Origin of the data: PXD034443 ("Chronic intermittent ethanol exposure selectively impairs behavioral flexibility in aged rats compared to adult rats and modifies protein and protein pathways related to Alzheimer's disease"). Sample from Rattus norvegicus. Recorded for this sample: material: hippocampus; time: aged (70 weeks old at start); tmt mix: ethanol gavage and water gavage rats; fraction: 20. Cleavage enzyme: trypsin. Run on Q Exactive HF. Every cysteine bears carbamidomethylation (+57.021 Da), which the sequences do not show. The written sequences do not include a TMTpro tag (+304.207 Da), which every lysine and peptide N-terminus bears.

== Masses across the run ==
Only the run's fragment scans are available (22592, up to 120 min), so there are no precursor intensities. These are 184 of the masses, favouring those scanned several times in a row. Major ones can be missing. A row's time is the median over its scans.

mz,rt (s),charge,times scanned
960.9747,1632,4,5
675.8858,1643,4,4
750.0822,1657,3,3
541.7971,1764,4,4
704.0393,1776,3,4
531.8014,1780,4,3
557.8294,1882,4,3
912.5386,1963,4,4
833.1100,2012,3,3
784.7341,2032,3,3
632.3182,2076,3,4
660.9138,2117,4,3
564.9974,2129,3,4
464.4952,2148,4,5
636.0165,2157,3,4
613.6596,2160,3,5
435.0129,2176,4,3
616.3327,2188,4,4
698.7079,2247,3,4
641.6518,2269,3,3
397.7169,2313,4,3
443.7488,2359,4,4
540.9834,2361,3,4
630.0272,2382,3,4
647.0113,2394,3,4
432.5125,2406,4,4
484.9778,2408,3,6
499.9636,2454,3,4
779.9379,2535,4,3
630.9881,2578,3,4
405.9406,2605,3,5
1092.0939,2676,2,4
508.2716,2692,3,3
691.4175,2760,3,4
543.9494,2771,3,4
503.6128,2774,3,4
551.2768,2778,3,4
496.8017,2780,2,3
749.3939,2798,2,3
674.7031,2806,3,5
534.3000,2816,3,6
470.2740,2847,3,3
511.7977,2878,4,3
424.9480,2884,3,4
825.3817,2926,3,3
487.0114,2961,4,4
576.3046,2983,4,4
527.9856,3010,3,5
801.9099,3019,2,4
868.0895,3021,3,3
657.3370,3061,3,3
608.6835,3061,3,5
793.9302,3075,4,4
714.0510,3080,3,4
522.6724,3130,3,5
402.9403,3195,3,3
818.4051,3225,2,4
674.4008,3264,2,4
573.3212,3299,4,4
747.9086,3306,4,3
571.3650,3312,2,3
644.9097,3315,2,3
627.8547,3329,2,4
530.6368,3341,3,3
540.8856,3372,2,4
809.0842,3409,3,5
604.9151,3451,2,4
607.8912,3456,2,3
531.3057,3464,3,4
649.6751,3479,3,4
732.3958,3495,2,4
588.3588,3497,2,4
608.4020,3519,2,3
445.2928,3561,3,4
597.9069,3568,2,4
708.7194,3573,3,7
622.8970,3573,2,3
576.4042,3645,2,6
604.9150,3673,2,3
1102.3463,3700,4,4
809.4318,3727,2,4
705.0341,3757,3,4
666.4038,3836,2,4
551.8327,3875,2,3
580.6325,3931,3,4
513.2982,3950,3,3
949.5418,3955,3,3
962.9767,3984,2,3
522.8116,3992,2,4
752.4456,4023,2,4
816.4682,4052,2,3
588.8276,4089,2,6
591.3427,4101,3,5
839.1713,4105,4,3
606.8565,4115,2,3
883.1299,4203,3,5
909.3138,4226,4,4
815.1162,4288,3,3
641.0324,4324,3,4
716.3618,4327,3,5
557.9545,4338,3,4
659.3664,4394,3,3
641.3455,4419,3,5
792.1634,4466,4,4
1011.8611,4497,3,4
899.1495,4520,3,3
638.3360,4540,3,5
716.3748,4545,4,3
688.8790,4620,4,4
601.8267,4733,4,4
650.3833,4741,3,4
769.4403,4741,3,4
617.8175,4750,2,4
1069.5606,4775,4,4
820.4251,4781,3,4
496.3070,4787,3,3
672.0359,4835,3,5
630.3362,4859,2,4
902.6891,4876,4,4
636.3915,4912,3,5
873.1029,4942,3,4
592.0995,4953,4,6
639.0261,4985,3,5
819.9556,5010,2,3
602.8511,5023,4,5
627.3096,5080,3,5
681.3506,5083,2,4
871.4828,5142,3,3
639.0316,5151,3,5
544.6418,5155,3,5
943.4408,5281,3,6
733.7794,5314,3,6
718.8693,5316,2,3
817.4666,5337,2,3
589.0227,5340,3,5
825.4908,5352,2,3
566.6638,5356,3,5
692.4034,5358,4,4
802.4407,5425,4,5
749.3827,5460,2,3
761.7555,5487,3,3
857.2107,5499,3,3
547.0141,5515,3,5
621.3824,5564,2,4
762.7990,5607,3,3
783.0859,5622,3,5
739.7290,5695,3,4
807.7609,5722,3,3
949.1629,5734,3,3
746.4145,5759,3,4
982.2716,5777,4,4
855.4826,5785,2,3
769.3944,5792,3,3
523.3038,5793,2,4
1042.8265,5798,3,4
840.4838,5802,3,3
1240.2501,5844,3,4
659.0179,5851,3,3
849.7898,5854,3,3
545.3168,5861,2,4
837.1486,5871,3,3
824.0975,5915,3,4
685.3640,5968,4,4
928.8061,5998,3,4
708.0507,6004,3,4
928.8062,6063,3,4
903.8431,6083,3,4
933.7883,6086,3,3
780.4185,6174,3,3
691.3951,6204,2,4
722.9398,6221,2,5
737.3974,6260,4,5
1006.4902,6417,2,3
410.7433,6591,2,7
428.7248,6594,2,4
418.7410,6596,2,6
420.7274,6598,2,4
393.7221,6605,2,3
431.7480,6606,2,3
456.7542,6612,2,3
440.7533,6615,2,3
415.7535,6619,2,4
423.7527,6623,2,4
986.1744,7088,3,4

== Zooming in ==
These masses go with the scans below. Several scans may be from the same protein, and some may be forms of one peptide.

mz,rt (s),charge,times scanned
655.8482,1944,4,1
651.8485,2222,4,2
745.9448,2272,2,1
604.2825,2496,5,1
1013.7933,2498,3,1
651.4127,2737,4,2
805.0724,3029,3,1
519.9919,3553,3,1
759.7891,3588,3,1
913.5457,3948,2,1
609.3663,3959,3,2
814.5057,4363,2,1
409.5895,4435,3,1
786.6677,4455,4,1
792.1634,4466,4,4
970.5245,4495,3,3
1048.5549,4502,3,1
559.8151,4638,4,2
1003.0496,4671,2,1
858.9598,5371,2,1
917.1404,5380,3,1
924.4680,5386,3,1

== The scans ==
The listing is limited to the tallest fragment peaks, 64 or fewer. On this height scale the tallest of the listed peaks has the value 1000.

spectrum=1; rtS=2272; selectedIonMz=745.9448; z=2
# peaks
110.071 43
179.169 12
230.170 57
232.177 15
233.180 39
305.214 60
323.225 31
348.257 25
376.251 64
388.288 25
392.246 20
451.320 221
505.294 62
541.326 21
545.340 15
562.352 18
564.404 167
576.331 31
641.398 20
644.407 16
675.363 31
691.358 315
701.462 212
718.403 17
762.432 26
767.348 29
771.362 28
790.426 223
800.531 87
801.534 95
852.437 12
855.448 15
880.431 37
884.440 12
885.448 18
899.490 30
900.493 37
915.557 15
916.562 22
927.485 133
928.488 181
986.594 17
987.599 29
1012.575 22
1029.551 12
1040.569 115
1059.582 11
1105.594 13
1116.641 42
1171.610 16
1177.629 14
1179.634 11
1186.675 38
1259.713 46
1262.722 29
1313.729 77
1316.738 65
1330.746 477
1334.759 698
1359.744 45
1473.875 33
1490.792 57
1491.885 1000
Annotated peaks:
- 110.071: imm H
- 305.214: intact tag
- 348.257: a1
- 376.251: b1
- 451.320: y1
- 505.294: b2
- 564.404: y2
- 576.331: b3
- 691.358: b4
- 701.462: y3
- 762.432: a5
- 790.426: b5
- 800.531: y4
- 899.490: a6
- 915.557: y5
- 927.485: b6
- 986.594: y6
- 1012.575: a7
- 1040.569: b7
Best hit: AEADVHIK [0.99]
From: Microtubule-associated protein 1B (Map1b, P15205)

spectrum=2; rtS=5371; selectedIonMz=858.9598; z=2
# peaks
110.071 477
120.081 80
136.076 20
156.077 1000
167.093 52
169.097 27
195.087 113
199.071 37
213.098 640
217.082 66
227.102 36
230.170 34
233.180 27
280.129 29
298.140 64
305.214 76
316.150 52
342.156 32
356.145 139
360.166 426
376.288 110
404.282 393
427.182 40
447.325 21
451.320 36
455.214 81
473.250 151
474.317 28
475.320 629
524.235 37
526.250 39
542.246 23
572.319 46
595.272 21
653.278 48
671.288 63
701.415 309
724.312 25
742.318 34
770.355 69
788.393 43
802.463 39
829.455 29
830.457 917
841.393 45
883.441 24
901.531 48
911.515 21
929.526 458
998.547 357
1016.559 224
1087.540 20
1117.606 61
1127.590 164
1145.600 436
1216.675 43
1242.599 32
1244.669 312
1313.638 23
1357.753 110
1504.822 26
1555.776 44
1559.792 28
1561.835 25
Annotated peaks:
- 110.071: imm H
- 120.081: imm F
- 156.077: y1
- 169.097: internal AP
- 195.087: y2-H2O
- 199.071: internal SE-H2O
- 213.098: y2
- 217.082: internal SE
- 227.102: internal PE
- 280.129: internal APE-H2O
- 298.140: internal APE
- 305.214: intact tag
- 316.150: internal EVS
- 342.156: y3-H2O
- 356.145: internal PEE
- 360.166: y3
- 376.288: a1
- 404.282: b1
- 427.182: internal APEE
- 447.325: a2
- 455.214: internal PEEV
- 473.250: y4
- 475.320: b2
- 542.246: internal PEEVS
- 572.319: y5
- 671.288: internal PEEVSE
- 701.415: b4
- 788.393: y7
- 802.463: a5
- 830.457: b5
- 901.531: a6
- 911.515: b6-H2O
- 929.526: b6
- 998.547: b7-H2O
- 1016.559: b7
- 1117.606: a8
- 1127.590: b8-H2O
- 1145.600: b8
- 1216.675: a9
- 1242.599: y11
- 1244.669: b9
- 1313.638: y12
- 1357.753: b10
- 1504.822: b11
- 1561.835: b12
Best hit: VAPEEVSEVIFGH [0.99]
From: Acetyl-CoA acetyltransferase, cytosolic (Acat2, Q5XI22)

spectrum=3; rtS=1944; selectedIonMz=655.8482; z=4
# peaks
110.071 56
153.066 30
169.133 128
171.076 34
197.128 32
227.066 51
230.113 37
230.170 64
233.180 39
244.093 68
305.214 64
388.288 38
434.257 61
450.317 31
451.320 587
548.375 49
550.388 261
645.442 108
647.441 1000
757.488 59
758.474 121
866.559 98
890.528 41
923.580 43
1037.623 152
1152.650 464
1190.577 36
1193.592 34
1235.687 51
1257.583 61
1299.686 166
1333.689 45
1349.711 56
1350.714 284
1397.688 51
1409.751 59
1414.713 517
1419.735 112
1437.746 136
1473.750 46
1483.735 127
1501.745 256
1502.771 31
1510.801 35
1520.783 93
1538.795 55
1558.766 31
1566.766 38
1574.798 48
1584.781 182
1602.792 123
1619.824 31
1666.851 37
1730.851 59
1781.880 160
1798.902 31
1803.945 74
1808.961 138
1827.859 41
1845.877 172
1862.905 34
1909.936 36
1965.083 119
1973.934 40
Annotated peaks:
- 169.133: internal PV-CO
- 197.128: internal PV
- 230.113: internal TQ
- 244.093: internal QD
- 305.214: intact tag
- 434.257: b1
- 451.320: y1
- 550.388: y2
- 647.441: y3
- 757.488: y4-H2O
- 758.474: y4-NH3
- 866.559: b2
- 890.528: y5
- 923.580: b3
- 1037.623: b4
- 1152.650: b5
- 1235.687: b6-CH4SO
- 1299.686: b6
- 1350.714: b7-CH4SO
- 1397.688: b7-NH3
- 1414.713: b7
- 1437.746: b8-CH4SO
- 1473.750: a8
- 1483.735: b8-H2O
- 1501.745: b8
- 1538.795: b9-CH4SO
- 1574.798: a9
- 1584.781: b9-H2O
- 1602.792: b9
- 1666.851: b10-CH4SO
- 1730.851: b10
- 1781.880: b11-CH4SO
- 1827.859: b11-H2O
- 1845.877: b11
- 1909.936: b12-CH4SO
- 1973.934: b12
Best hit: EKGNDM[+15.9949]DSTQDQPVK [0.99]
From: Glycylpeptide N-tetradecanoyltransferase 1 (Nmt1, Q8K1Q0)

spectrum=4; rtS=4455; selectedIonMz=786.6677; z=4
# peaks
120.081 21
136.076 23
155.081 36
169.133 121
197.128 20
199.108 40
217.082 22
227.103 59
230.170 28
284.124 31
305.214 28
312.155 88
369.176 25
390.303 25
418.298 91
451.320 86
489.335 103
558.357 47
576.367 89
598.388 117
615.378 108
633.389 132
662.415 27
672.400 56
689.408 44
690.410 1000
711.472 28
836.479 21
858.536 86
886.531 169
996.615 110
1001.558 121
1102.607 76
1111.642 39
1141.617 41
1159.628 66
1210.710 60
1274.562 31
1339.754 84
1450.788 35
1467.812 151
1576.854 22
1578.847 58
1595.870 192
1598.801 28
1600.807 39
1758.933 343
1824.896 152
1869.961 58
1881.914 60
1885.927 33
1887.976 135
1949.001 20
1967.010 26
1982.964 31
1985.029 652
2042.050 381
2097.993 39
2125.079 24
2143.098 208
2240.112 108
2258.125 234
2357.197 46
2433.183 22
Annotated peaks:
- 120.081: imm F
- 136.076: imm Y
- 155.081: internal GP
- 169.133: internal PV-CO
- 197.128: internal PV
- 199.108: internal PE-CO
- 217.082: internal DT
- 227.103: internal PE
- 284.124: internal GPE
- 305.214: intact tag
- 312.155: internal PVD
- 369.176: internal GPVD
- 390.303: a1
- 418.298: b1
- 451.320: y1
- 489.335: b2
- 558.357: b3-H2O
- 576.367: b3
- 598.388: y2
- 615.378: b4-H2O
- 633.389: b4
- 662.415: a5
- 672.400: b5-H2O
- 690.410: b5
- 711.472: y3
- 858.536: a7
- 886.531: b7
- 996.615: y5
- 1001.558: b8
- 1102.607: b9
- 1111.642: y6
- 1141.617: b10-H2O
- 1159.628: b10
- 1210.710: y7
- 1339.754: y8
- 1450.788: y9-NH3
- 1467.812: y9
- 1578.847: y10-NH3
- 1595.870: y10
- 1758.933: y11
- 1869.961: y12-H2O
- 1887.976: y12
- 1967.010: y13-H2O
- 1985.029: y13
- 2042.050: y14
- 2125.079: y15-H2O
- 2143.098: y15
- 2240.112: y16-H2O
- 2258.125: y16
- 2357.197: y17
- 2433.183: b20
Best hit: LASGGPVDTGPEYQQEVDRELFK [0.99]
From: ATP synthase peripheral stalk subunit F6, mitochondrial (Atp5pf, P21571)

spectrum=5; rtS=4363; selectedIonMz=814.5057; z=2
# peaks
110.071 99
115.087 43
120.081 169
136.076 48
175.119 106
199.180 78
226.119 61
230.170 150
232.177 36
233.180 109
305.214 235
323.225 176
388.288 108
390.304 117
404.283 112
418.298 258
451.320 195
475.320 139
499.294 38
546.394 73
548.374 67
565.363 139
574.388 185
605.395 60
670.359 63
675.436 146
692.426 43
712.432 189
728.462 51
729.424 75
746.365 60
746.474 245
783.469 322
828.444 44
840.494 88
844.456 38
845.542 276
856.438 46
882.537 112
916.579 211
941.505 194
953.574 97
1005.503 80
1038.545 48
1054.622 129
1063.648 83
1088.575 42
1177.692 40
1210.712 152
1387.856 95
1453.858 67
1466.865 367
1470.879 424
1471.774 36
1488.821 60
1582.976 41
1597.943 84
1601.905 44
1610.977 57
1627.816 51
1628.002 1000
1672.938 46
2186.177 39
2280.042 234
Annotated peaks:
- 120.081: imm F
- 305.214: intact tag
- 390.304: a1
- 418.298: b1
- 451.320: y1
- 475.320: b2
- 546.394: a3
- 565.363: y2
- 574.388: b3
- 675.436: b4
- 712.432: y3
- 728.462: b5-H2O
- 746.474: b5
- 783.469: y4
- 845.542: b6
- 882.537: y5
- 916.579: b7
- 953.574: y6
- 1054.622: y7
- 1063.648: b8
- 1177.692: b9
- 1210.712: y9
- 1628.002: precursor
Best hit: IGVTAVAFNK [0.99]
From: ATP synthase peripheral stalk subunit F6, mitochondrial (Atp5pf, P21571)

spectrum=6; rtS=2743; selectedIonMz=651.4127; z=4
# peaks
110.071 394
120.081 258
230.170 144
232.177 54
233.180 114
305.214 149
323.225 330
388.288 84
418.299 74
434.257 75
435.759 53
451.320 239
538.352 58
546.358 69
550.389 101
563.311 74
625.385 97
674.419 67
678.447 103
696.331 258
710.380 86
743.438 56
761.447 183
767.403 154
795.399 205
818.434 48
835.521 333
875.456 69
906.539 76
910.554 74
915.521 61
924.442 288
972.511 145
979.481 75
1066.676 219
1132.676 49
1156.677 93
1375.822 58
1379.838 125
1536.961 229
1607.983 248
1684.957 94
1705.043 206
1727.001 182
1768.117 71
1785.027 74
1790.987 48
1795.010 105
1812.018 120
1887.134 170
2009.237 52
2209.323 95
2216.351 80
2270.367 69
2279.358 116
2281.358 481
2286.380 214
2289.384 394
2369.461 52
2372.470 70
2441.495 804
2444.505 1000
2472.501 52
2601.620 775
Annotated peaks:
- 305.214: intact tag
- 434.257: b1
- 451.320: y1
- 538.352: y2
- 625.385: y3
- 835.521: y5
- 1066.676: b4
- 1536.961: y9
- 1768.117: b8
Best hit: ESLKPATKPLSSK [0.90]
From: Microtubule-associated protein 1B (Map1b, P15205)

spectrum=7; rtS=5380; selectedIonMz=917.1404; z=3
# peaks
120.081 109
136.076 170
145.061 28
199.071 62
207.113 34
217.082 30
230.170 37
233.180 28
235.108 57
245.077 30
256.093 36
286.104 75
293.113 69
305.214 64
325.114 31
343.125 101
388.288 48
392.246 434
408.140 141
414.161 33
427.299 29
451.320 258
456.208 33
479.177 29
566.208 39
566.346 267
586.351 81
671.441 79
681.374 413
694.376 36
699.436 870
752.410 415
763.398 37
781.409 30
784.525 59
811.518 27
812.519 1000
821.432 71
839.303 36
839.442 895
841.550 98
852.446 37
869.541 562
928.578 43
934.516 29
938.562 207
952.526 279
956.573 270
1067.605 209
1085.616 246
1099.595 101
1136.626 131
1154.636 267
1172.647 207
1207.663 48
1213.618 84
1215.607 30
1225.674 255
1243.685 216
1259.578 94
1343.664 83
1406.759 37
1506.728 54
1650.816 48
Annotated peaks:
- 120.081: imm F
- 136.076: imm Y
- 145.061: internal GS
- 199.071: internal SE-H2O
- 207.113: internal AY-CO
- 217.082: internal SE
- 235.108: internal AY
- 245.077: internal ED
- 293.113: internal YE
- 305.214: intact tag
- 392.246: b1
- 408.140: internal YED
- 451.320: y1
- 479.177: internal AYED
- 566.346: y2
- 586.351: b3
- 671.441: a4
- 681.374: y3
- 699.436: b4
- 752.410: y4
- 784.525: a5
- 812.519: b5
- 821.432: y5-H2O
- 839.442: y5
- 841.550: a6
- 869.541: b6
- 928.578: a7
- 934.516: y6-H2O
- 938.562: b7-H2O
- 952.526: y6
- 956.573: b7
- 1067.605: b8-H2O
- 1085.616: b8
- 1099.595: y7
- 1154.636: b9-H2O
- 1172.647: b9
- 1225.674: b10-H2O
- 1243.685: b10
- 1343.664: y9
- 1406.759: b11
- 1506.728: y10
- 1650.816: b13
Best hit: SPPLIGSESAYEDFLSADDK [0.99]
From: Microtubule-associated protein 1B (Map1b, P15205)

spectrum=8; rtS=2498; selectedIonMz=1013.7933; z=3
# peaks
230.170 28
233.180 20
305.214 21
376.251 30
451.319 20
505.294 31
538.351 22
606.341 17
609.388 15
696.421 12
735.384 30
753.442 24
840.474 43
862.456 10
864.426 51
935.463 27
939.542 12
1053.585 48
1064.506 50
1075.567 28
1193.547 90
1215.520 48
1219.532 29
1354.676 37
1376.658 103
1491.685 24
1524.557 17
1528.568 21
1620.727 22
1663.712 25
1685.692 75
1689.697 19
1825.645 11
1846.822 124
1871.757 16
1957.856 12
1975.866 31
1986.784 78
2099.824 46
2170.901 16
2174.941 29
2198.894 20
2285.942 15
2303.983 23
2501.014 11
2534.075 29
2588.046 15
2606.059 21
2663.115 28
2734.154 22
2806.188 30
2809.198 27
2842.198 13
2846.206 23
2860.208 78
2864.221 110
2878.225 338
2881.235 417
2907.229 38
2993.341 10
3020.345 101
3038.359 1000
Annotated peaks:
- 305.214: intact tag
- 376.251: b1
- 451.319: y1
- 505.294: b2
- 538.351: y2
- 606.341: b3
- 609.388: y3
- 696.421: y4
- 735.384: b4
- 753.442: y5
- 840.474: y6
- 864.426: b5
- 935.463: b6
- 939.542: y7
- 1053.585: y8
- 1064.506: b7
- 1193.547: b8
- 1376.658: y11
- 1491.685: y12
- 1620.727: y13
- 1663.712: b12
- 1846.822: y15
- 1957.856: y16-H2O
- 1975.866: y16
- 1986.784: b15
Best hit: AETEEAEEPEEDGEDNVSGSASK and a sodium ion in place of a proton (+21.982 Da), position not fixed by the fragments [0.90]
From: Microtubule-associated protein 1B (Map1b, P15205)

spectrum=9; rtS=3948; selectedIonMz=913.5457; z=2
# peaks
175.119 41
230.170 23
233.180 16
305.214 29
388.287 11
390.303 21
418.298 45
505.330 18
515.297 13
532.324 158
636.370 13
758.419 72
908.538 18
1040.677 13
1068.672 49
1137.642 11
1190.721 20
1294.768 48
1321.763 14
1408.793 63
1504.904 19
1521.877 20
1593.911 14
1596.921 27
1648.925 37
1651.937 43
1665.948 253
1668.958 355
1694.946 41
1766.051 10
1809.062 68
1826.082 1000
Annotated peaks:
- 175.119: y1
- 305.214: intact tag
- 390.303: a1
- 418.298: b1
- 505.330: b2
- 515.297: y4-NH3
- 532.324: y4
- 636.370: b3
- 758.419: y6
- 1040.677: a4
- 1068.672: b4
- 1190.721: y7
- 1294.768: b6
- 1321.763: y8
- 1408.793: y9
- 1504.904: b8
- 1826.082: precursor
Best hit: LSMKPEPLFR [0.99]
From: Microtubule-associated protein 1B (Map1b, P15205)

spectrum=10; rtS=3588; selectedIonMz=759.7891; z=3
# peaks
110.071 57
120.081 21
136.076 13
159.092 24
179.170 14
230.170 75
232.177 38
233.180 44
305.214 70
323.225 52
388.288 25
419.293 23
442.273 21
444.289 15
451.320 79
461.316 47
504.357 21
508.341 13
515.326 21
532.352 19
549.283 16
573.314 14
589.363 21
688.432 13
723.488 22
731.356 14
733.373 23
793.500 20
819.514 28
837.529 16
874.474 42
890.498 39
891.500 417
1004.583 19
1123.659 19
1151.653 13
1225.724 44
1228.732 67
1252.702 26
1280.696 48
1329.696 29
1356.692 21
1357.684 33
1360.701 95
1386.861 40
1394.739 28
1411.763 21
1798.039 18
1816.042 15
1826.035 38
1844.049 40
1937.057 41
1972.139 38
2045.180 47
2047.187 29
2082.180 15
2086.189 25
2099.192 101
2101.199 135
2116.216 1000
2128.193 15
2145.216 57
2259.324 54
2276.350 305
Annotated peaks:
- 120.081: imm F
- 305.214: intact tag
- 451.320: y1
- 461.316: b1
- 504.357: a2
- 515.326: b2-NH3
- 532.352: b2
- 874.474: b5-NH3
- 891.500: b5
- 1004.583: b6
- 1123.659: a7
- 1151.653: b7
- 1252.702: a8
- 1280.696: b8
- 1386.861: y6
- 1394.739: b9
Best hit: RAPFDLFENKK [0.99]
From: Heat shock protein HSP 90-beta (Hsp90ab1, P34058)

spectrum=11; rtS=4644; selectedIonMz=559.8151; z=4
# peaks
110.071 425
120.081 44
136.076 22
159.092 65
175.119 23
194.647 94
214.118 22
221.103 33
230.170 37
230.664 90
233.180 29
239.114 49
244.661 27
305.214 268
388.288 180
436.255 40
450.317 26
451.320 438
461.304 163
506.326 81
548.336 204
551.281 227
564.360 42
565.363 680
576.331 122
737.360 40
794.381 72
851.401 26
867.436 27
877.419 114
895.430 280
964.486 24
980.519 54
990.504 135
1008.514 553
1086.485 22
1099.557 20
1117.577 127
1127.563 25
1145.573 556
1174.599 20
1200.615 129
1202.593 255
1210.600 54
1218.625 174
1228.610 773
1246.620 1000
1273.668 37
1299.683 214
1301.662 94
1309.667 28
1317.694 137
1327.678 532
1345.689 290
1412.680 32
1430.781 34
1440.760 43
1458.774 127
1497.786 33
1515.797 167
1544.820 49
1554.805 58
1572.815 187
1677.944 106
Annotated peaks:
- 110.071: imm H
- 159.092: imm W
- 214.118: internal VN
- 221.103: internal HT-H2O
- 239.114: internal HT
- 305.214: intact tag
- 436.255: b1
- 451.320: y1
- 548.336: y2-NH3
- 551.281: b2
- 565.363: y2
- 737.360: b3
- 794.381: b4
- 867.436: a5
- 877.419: b5-H2O
- 895.430: b5
- 980.519: a6
- 990.504: b6-H2O
- 1008.514: b6
- 1117.577: a7
- 1127.563: b7-H2O
- 1145.573: b7
- 1218.625: a8
- 1228.610: b8-H2O
- 1246.620: b8
- 1317.694: a9
- 1327.678: b9-H2O
- 1345.689: b9
- 1430.781: a10
- 1440.760: b10-H2O
- 1458.774: b10
- 1497.786: b11-H2O
- 1515.797: b11
- 1544.820: a12
- 1554.805: b12-H2O
- 1572.815: b12
Best hit: MDWGTLHTVIGGVNK [0.99]
From: Gap junction protein (Gjb6, A6KHB2)

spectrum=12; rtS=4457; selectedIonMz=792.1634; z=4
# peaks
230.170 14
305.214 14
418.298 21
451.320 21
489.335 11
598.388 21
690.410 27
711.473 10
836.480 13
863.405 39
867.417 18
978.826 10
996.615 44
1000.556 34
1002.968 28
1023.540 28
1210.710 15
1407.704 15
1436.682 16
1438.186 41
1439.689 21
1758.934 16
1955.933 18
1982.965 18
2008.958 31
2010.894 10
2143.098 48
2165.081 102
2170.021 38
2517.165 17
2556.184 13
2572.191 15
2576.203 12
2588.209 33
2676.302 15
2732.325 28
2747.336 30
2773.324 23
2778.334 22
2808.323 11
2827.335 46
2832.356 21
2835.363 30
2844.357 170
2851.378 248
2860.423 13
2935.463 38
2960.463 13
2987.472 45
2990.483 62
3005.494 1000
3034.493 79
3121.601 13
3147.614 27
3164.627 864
Annotated peaks:
- 305.214: intact tag
- 418.298: b1
- 451.320: y1
- 489.335: b2
- 598.388: y2
- 690.410: b5
- 711.473: y3
- 996.615: y5
- 1023.540: b8
- 1210.710: y7
- 1407.704: b12
- 1758.934: y11
- 1955.933: b16
- 2143.098: y15
- 2170.021: b18
Best hit: LASGGPVDTGPEYQQEVDRELFK plus a sodium ion in place of a proton (+21.982 Da), site not determined [0.40]
From: ATP synthase peripheral stalk subunit F6, mitochondrial (Atp5pf, P21571), if the peptide is right

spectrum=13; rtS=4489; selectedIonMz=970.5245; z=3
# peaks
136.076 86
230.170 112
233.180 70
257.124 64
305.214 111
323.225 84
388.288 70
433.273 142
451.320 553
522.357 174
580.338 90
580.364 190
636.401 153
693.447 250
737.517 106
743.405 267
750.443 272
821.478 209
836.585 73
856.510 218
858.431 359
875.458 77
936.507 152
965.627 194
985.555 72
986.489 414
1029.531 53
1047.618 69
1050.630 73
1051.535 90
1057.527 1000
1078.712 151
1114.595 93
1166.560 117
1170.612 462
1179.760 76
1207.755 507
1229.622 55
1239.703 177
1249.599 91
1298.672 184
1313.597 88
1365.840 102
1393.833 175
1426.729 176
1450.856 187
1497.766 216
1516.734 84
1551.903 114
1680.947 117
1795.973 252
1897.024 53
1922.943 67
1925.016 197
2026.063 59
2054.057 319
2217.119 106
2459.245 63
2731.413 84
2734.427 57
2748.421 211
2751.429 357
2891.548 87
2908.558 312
Annotated peaks:
- 136.076: imm Y
- 305.214: intact tag
- 451.320: y1
- 580.364: y2
- 693.447: y3
- 737.517: b1
- 836.585: b2
- 856.510: y4
- 965.627: b3
- 985.555: y5
- 1078.712: b4
- 1114.595: y6
- 1179.760: a5
- 1207.755: b5
- 1229.622: y7
- 1365.840: a6
- 1393.833: b6
- 1450.856: b7
- 1516.734: y10
- 1551.903: b8
- 1680.947: b9
- 1795.973: b10
- 1897.024: a11
- 1925.016: b11
- 2026.063: a12
- 2054.057: b12
- 2217.119: b13
- 2459.245: b15
Best hit: KVELEWGTEDEEYLEK [0.99]
From: Histone deacetylase 11 (Hdac11, A0ABK0KYX2)

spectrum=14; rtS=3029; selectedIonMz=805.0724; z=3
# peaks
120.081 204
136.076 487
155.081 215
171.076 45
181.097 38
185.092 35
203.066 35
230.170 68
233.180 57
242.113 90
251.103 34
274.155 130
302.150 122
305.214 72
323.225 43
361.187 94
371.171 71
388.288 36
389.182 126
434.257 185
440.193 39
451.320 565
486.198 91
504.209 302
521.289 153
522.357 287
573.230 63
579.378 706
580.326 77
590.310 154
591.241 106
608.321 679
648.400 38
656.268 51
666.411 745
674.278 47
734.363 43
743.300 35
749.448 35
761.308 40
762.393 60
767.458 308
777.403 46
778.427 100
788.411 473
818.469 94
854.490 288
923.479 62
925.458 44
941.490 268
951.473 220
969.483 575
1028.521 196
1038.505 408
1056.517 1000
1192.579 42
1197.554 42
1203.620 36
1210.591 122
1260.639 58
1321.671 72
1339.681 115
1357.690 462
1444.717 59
Annotated peaks:
- 120.081: imm F
- 136.076: imm Y
- 155.081: internal PG
- 185.092: internal SP
- 203.066: internal SD
- 242.113: internal SPG
- 251.103: internal YS
- 302.150: internal PGF
- 305.214: intact tag
- 389.182: internal SPGF
- 434.257: b1
- 451.320: y1
- 504.209: internal PGFSD
- 521.289: b2
- 522.357: y2
- 579.378: y3
- 580.326: a3
- 590.310: b3-H2O
- 591.241: internal PGFSDS
- 608.321: b3
- 648.400: y4-H2O
- 666.411: y4
- 749.448: y5-H2O
- 767.458: y5
- 788.411: b5-H2O
- 854.490: y6
- 941.490: a6
- 951.473: b6-H2O
- 969.483: b6
- 1028.521: a7
- 1038.505: b7-H2O
- 1056.517: b7
- 1192.579: b9-H2O
- 1203.620: y9
- 1210.591: b9
- 1260.639: y10
- 1339.681: y11-H2O
- 1357.690: y11
Best hit: ESSPTYSPGFSDSTSGAK [0.99]
From: Microtubule-associated protein 1B (Map1b, P15205)

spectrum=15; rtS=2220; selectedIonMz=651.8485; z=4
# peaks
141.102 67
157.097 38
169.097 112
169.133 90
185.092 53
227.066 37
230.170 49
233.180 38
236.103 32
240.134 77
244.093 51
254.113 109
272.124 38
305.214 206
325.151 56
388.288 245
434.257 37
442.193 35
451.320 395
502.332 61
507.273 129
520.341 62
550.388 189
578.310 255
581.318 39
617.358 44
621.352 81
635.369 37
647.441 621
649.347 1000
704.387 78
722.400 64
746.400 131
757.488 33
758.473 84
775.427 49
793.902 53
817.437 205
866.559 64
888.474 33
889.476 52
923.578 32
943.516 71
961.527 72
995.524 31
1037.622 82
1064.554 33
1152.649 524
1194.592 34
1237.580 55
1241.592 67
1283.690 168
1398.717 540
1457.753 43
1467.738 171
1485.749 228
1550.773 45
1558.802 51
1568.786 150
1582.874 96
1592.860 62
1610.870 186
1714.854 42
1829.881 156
Compared with scan 3, this peptide measures about 16.00 Da lighter. Shared peaks include scan 3's b1, b2, b3, b4, b5, y1, y2 and y3. Moved by the same mass: that scan's b6 to 1283.690, b7 to 1398.717, b8 to 1485.749, b10 to 1714.854, b11 to 1829.881.
Annotated peaks:
- 244.093: internal QD
- 305.214: intact tag
- 434.257: b1
- 451.320: y1
- 550.388: y2
- 647.441: y3
- 757.488: y4-H2O
- 758.473: y4-NH3
- 793.902: b9++
- 866.559: b2
- 923.578: b3
- 1037.622: b4
- 1152.649: b5
- 1283.690: b6
- 1398.717: b7
- 1457.753: a8
- 1467.738: b8-H2O
- 1485.749: b8
- 1568.786: b9-H2O
- 1714.854: b10
- 1829.881: b11
Best hit: EKGNDMDSTQDQPVK [0.99]
From: Glycylpeptide N-tetradecanoyltransferase 1 (Nmt1, Q8K1Q0)

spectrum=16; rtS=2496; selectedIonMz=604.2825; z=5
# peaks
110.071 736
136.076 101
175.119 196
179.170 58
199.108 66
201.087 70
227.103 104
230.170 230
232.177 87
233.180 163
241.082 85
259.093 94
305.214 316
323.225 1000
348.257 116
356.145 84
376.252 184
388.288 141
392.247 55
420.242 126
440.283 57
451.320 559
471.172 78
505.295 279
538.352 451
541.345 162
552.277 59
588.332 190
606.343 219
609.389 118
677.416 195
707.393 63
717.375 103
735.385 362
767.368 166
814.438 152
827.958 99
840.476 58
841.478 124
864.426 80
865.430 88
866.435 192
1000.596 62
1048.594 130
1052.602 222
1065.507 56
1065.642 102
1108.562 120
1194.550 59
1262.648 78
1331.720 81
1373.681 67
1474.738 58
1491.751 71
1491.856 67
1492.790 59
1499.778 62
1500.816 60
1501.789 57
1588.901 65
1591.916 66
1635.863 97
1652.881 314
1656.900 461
Compared with scan 8, the neutral mass is about 21.98 Da lighter. Recurring here: that scan's b2, b3, b4, b5, y1, y2, y3 and y6.
Annotated peaks:
- 305.214: intact tag
- 348.257: a1
- 356.145: internal EEP
- 376.252: b1
- 451.320: y1
- 471.172: internal PEED
- 505.295: b2
- 538.352: y2
- 588.332: b3-H2O
- 606.343: b3
- 609.389: y3
- 707.393: a4
- 717.375: b4-H2O
- 735.385: b4
- 840.476: y6
- 864.426: b5
- 865.430: b5 isotope
Best hit: AETEEAEEPEEDGEDNVSGSASK [0.90]
From: Microtubule-associated protein 1B (Map1b, P15205)

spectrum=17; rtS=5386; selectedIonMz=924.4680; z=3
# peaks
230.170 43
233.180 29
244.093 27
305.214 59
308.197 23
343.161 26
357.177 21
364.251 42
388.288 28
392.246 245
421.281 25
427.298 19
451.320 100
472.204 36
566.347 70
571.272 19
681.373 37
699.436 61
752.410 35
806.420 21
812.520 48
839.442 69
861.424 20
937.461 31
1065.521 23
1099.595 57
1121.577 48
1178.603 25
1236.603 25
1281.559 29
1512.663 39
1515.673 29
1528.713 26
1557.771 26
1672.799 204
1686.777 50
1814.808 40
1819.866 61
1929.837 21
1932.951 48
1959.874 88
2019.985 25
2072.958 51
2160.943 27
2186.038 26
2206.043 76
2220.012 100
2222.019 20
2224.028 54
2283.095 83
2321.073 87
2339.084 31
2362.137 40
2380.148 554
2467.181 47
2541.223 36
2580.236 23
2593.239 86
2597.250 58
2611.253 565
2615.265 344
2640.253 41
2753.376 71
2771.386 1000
Against scan 7, this peptide measures about 21.98 Da heavier. Shared peaks include that scan's b4, b5, y1, y2, y3, y4, y5 and y7. Shifted by that mass: scan 7's b13 to 1672.799, y10 to 1528.713.
Annotated peaks:
- 305.214: intact tag
- 308.197: internal PPL
- 364.251: a1
- 392.246: b1
- 421.281: internal PPLI
- 451.320: y1
- 566.347: y2
- 681.373: y3
- 699.436: b4
- 752.410: y4
- 812.520: b5
- 839.442: y5
- 1099.595: y7
- 1528.713: y10
- 1557.771: b12
- 1672.799: b13
- 1686.777: y12
- 1819.866: b14
- 1932.951: b15
- 1959.874: y15
- 2019.985: b16
- 2072.958: y16
- 2186.038: y17
- 2206.043: b18
- 2283.095: y18
- 2321.073: b19
- 2362.137: y19-H2O
- 2380.148: y19
- 2771.386: precursor
Best hit: SPPLIGSESAYEDFLSADDK + a sodium ion in place of a proton (+21.982 Da) (site open) [0.90]
From: Microtubule-associated protein 1B (Map1b, P15205)

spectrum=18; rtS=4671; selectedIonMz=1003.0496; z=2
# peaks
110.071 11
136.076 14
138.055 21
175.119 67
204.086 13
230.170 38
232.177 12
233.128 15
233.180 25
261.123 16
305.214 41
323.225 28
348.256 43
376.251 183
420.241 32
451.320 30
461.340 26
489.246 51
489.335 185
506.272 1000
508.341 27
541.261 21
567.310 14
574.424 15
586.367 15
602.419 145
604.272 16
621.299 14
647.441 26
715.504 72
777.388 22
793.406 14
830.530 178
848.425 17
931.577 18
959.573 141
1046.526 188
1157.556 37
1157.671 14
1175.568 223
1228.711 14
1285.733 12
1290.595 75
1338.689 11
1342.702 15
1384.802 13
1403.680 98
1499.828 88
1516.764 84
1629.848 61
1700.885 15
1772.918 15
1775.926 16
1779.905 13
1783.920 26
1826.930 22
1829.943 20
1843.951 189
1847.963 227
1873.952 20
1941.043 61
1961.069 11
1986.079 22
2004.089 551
Annotated peaks:
- 136.076: imm Y
- 175.119: y1
- 233.128: internal PY-CO
- 261.123: internal PY
- 305.214: intact tag
- 348.256: a1
- 376.251: b1
- 461.340: a2
- 489.246: y4-NH3
- 489.335: b2
- 506.272: y4
- 541.261: internal PTAGVD
- 574.424: a3
- 602.419: b3
- 604.272: y5-NH3
- 621.299: y5
- 715.504: b4
- 777.388: y7
- 830.530: b5
- 848.425: y8
- 931.577: a6
- 959.573: b6
- 1046.526: y10
- 1157.556: y11-H2O
- 1157.671: b8
- 1175.568: y11
- 1228.711: b9
- 1285.733: b10
- 1290.595: y12
- 1384.802: b11
- 1403.680: y13
- 1499.828: b12
- 1516.764: y14
- 1629.848: y15
Best hit: AIILDEPTAGVDPYAR [0.99]
From: ATP-binding cassette sub-family A member 2 (Abca2, Q9ESR9)

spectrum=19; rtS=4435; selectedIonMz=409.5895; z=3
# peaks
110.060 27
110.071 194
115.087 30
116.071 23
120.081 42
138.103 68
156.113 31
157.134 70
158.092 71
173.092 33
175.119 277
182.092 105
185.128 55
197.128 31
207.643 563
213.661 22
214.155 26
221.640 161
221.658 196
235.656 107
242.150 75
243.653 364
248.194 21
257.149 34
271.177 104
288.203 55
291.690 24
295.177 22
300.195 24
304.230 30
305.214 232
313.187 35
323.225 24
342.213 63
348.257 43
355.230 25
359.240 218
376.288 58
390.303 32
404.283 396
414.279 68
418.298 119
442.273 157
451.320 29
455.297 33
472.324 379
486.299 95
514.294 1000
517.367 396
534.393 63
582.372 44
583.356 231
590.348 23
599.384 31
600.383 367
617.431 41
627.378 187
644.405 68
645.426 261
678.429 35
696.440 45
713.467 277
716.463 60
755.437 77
Annotated peaks: no assignments
Best hit: no reliable match

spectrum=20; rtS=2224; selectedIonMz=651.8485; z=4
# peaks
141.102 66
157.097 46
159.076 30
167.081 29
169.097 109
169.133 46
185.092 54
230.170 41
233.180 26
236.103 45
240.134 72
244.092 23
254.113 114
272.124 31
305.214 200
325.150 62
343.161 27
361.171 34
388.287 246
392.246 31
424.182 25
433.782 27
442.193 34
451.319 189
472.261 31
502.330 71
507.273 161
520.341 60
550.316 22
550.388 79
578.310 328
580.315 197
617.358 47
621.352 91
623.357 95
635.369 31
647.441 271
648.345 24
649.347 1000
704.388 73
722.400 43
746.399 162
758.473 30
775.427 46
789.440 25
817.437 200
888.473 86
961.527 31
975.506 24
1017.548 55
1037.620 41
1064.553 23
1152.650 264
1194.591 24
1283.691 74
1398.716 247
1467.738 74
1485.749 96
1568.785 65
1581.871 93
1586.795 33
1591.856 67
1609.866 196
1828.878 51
The same precursor as scan 15 and at about the same time. Recurring here: scan 15's b4, b5, b6, b7, b8, y1, y2 and y3.
Annotated peaks:
- 305.214: intact tag
- 433.782: b2++
- 451.319: y1
- 550.388: y2
- 647.441: y3
- 758.473: y4-NH3
- 1037.620: b4
- 1152.650: b5
- 1283.691: b6
- 1398.716: b7
- 1467.738: b8-H2O
- 1485.749: b8
- 1568.785: b9-H2O
- 1586.795: b9
Best hit: EKGNDMDSTQDQPVK [0.99]
From: Glycylpeptide N-tetradecanoyltransferase 1 (Nmt1, Q8K1Q0)

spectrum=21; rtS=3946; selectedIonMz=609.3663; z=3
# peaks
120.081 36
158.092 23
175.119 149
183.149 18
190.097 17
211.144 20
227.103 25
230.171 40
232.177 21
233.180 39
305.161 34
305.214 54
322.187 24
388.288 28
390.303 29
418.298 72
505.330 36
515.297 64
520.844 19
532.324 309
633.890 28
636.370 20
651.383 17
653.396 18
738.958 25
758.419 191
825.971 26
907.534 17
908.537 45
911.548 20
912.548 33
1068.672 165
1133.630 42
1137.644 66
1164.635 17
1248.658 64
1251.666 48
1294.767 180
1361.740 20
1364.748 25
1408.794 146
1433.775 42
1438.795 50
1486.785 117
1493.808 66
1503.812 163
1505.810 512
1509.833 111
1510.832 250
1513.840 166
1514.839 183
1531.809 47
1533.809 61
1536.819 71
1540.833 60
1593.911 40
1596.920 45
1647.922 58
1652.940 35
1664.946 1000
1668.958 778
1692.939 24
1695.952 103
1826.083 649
The same neutral mass as scan 9, at another charge and at about the same time. The peaks in common include that scan's b2, b3, b4, b6, y1, y4, y6 and y9.
Annotated peaks:
- 120.081: imm F
- 158.092: y1-NH3
- 175.119: y1
- 305.161: y2-NH3
- 305.214: intact tag
- 322.187: y2
- 390.303: a1
- 418.298: b1
- 505.330: b2
- 515.297: y4-NH3
- 532.324: y4
- 636.370: b3
- 651.383: internal SMK
- 758.419: y6
- 1068.672: b4
- 1294.767: b6
- 1408.794: y9
- 1826.083: precursor
Best hit: LSMKPEPLFR [0.99]
From: Microtubule-associated protein 1B (Map1b, P15205)

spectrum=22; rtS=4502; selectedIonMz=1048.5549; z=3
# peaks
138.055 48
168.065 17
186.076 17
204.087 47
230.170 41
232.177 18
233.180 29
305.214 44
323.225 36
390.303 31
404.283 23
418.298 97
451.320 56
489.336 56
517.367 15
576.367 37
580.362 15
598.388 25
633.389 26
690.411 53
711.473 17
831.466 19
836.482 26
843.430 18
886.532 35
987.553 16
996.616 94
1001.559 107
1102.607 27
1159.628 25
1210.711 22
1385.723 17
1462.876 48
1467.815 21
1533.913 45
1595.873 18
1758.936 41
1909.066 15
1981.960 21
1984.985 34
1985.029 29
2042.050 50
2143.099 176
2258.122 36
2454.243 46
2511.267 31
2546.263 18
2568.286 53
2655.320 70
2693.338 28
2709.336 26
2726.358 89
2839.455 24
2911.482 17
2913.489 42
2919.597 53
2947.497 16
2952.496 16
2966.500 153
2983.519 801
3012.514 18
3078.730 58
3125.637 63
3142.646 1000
The same neutral mass as scan 4, in a different charge state. Recurring here: that scan's y7, y9, y10, y11, y13, y14, y15 and y16.
Annotated peaks:
- 305.214: intact tag
- 390.303: a1
- 418.298: b1
- 451.320: y1
- 489.336: b2
- 576.367: b3
- 598.388: y2
- 633.389: b4
- 690.411: b5
- 711.473: y3
- 886.532: b7
- 996.616: y5
- 1001.559: b8
- 1102.607: b9
- 1159.628: b10
- 1210.711: y7
- 1385.723: b12
- 1467.815: y9
- 1595.873: y10
- 1758.936: y11
- 1985.029: y13
- 2042.050: y14
- 2143.099: y15
- 2258.122: y16
- 2454.243: y18
- 2511.267: y19
- 2546.263: b21
- 2568.286: y20
- 2655.320: y21
- 2693.338: b22
- 2709.336: y22-NH3
- 2726.358: y22
Best hit: LASGGPVDTGPEYQQEVDRELFK [0.99]
From: ATP synthase peripheral stalk subunit F6, mitochondrial (Atp5pf, P21571)

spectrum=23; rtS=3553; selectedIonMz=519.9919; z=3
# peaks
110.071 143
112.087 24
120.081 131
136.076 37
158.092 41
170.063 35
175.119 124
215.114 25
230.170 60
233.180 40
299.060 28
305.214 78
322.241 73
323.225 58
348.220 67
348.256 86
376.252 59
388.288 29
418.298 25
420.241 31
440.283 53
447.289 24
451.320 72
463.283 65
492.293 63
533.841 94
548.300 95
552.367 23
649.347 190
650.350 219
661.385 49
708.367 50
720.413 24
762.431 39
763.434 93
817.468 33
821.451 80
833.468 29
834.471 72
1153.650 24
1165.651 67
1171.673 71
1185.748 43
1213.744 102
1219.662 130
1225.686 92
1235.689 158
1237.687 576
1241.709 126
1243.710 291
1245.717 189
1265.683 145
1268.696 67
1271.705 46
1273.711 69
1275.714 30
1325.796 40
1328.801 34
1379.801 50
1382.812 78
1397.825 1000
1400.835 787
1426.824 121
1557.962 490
Annotated peaks:
- 112.087: imm R-NH3
- 120.081: imm F
- 158.092: y1-NH3
- 175.119: y1
- 215.114: y2-NH3
- 305.214: intact tag
- 492.293: y4
- 533.841: b4++
- 708.367: y6
- 821.451: y7
- 1185.748: a5
- 1213.744: b5
- 1557.962: precursor
Best hit: KLSEFLGR [0.90]
From: Sulfotransferase (Sult5a1, D4ADX9)

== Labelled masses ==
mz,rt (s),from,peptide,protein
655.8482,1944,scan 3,EKGNDM[+15.9949]DSTQDQPVK,Nmt1
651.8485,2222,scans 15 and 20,EKGNDMDSTQDQPVK,Nmt1
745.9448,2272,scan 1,AEADVHIK,Map1b
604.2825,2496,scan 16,AETEEAEEPEEDGEDNVSGSASK,Map1b
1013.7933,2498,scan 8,"AETEEAEEPEEDGEDNVSGSASK plus a sodium ion in place of a proton (+21.982 Da), site not determined",Map1b
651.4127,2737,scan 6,ESLKPATKPLSSK,Map1b
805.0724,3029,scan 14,ESSPTYSPGFSDSTSGAK,Map1b
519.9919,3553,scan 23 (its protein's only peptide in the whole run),KLSEFLGR,Sult5a1 (rests on one peptide)
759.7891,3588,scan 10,RAPFDLFENKK,Hsp90ab1
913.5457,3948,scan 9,LSMKPEPLFR,Map1b
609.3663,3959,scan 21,LSMKPEPLFR,Map1b
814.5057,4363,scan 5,IGVTAVAFNK,Atp5pf
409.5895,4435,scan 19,unassigned,-
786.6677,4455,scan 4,LASGGPVDTGPEYQQEVDRELFK,Atp5pf
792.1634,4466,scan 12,LASGGPVDTGPEYQQEVDRELFK with a sodium ion in place of a proton (+21.982 Da) (unlocalised) (only a guess),"Atp5pf, if the peptide is right"
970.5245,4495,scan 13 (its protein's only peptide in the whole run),KVELEWGTEDEEYLEK,Hdac11 (rests on one peptide)
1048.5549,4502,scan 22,LASGGPVDTGPEYQQEVDRELFK,Atp5pf
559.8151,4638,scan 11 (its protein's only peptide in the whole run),MDWGTLHTVIGGVNK,Gjb6 (rests on one peptide)
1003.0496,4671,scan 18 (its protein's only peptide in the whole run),AIILDEPTAGVDPYAR,Abca2 (rests on one peptide)
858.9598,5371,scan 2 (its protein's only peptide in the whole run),VAPEEVSEVIFGH,Acat2 (rests on one peptide)
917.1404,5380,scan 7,SPPLIGSESAYEDFLSADDK,Map1b
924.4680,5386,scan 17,"SPPLIGSESAYEDFLSADDK, carrying a sodium ion in place of a proton (+21.982 Da) at an undetermined site",Map1b

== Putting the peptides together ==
- Scans 1, 6, 7, 8, 9, 14, 16, 17 and 21: 6 peptides of Microtubule-associated protein 1B (Map1b, P15205). These scans cover residues 391-400, 543-555, 939-961, 973-980, 1393-1412 and 1784-1801 of its 2461 residues.
- Scans 4, 5 and 22: 2 peptides of ATP synthase peripheral stalk subunit F6, mitochondrial (Atp5pf, P21571). These scans cover residues 25-34 and 55-77 of its 108 residues. Scan 12 may belong here too.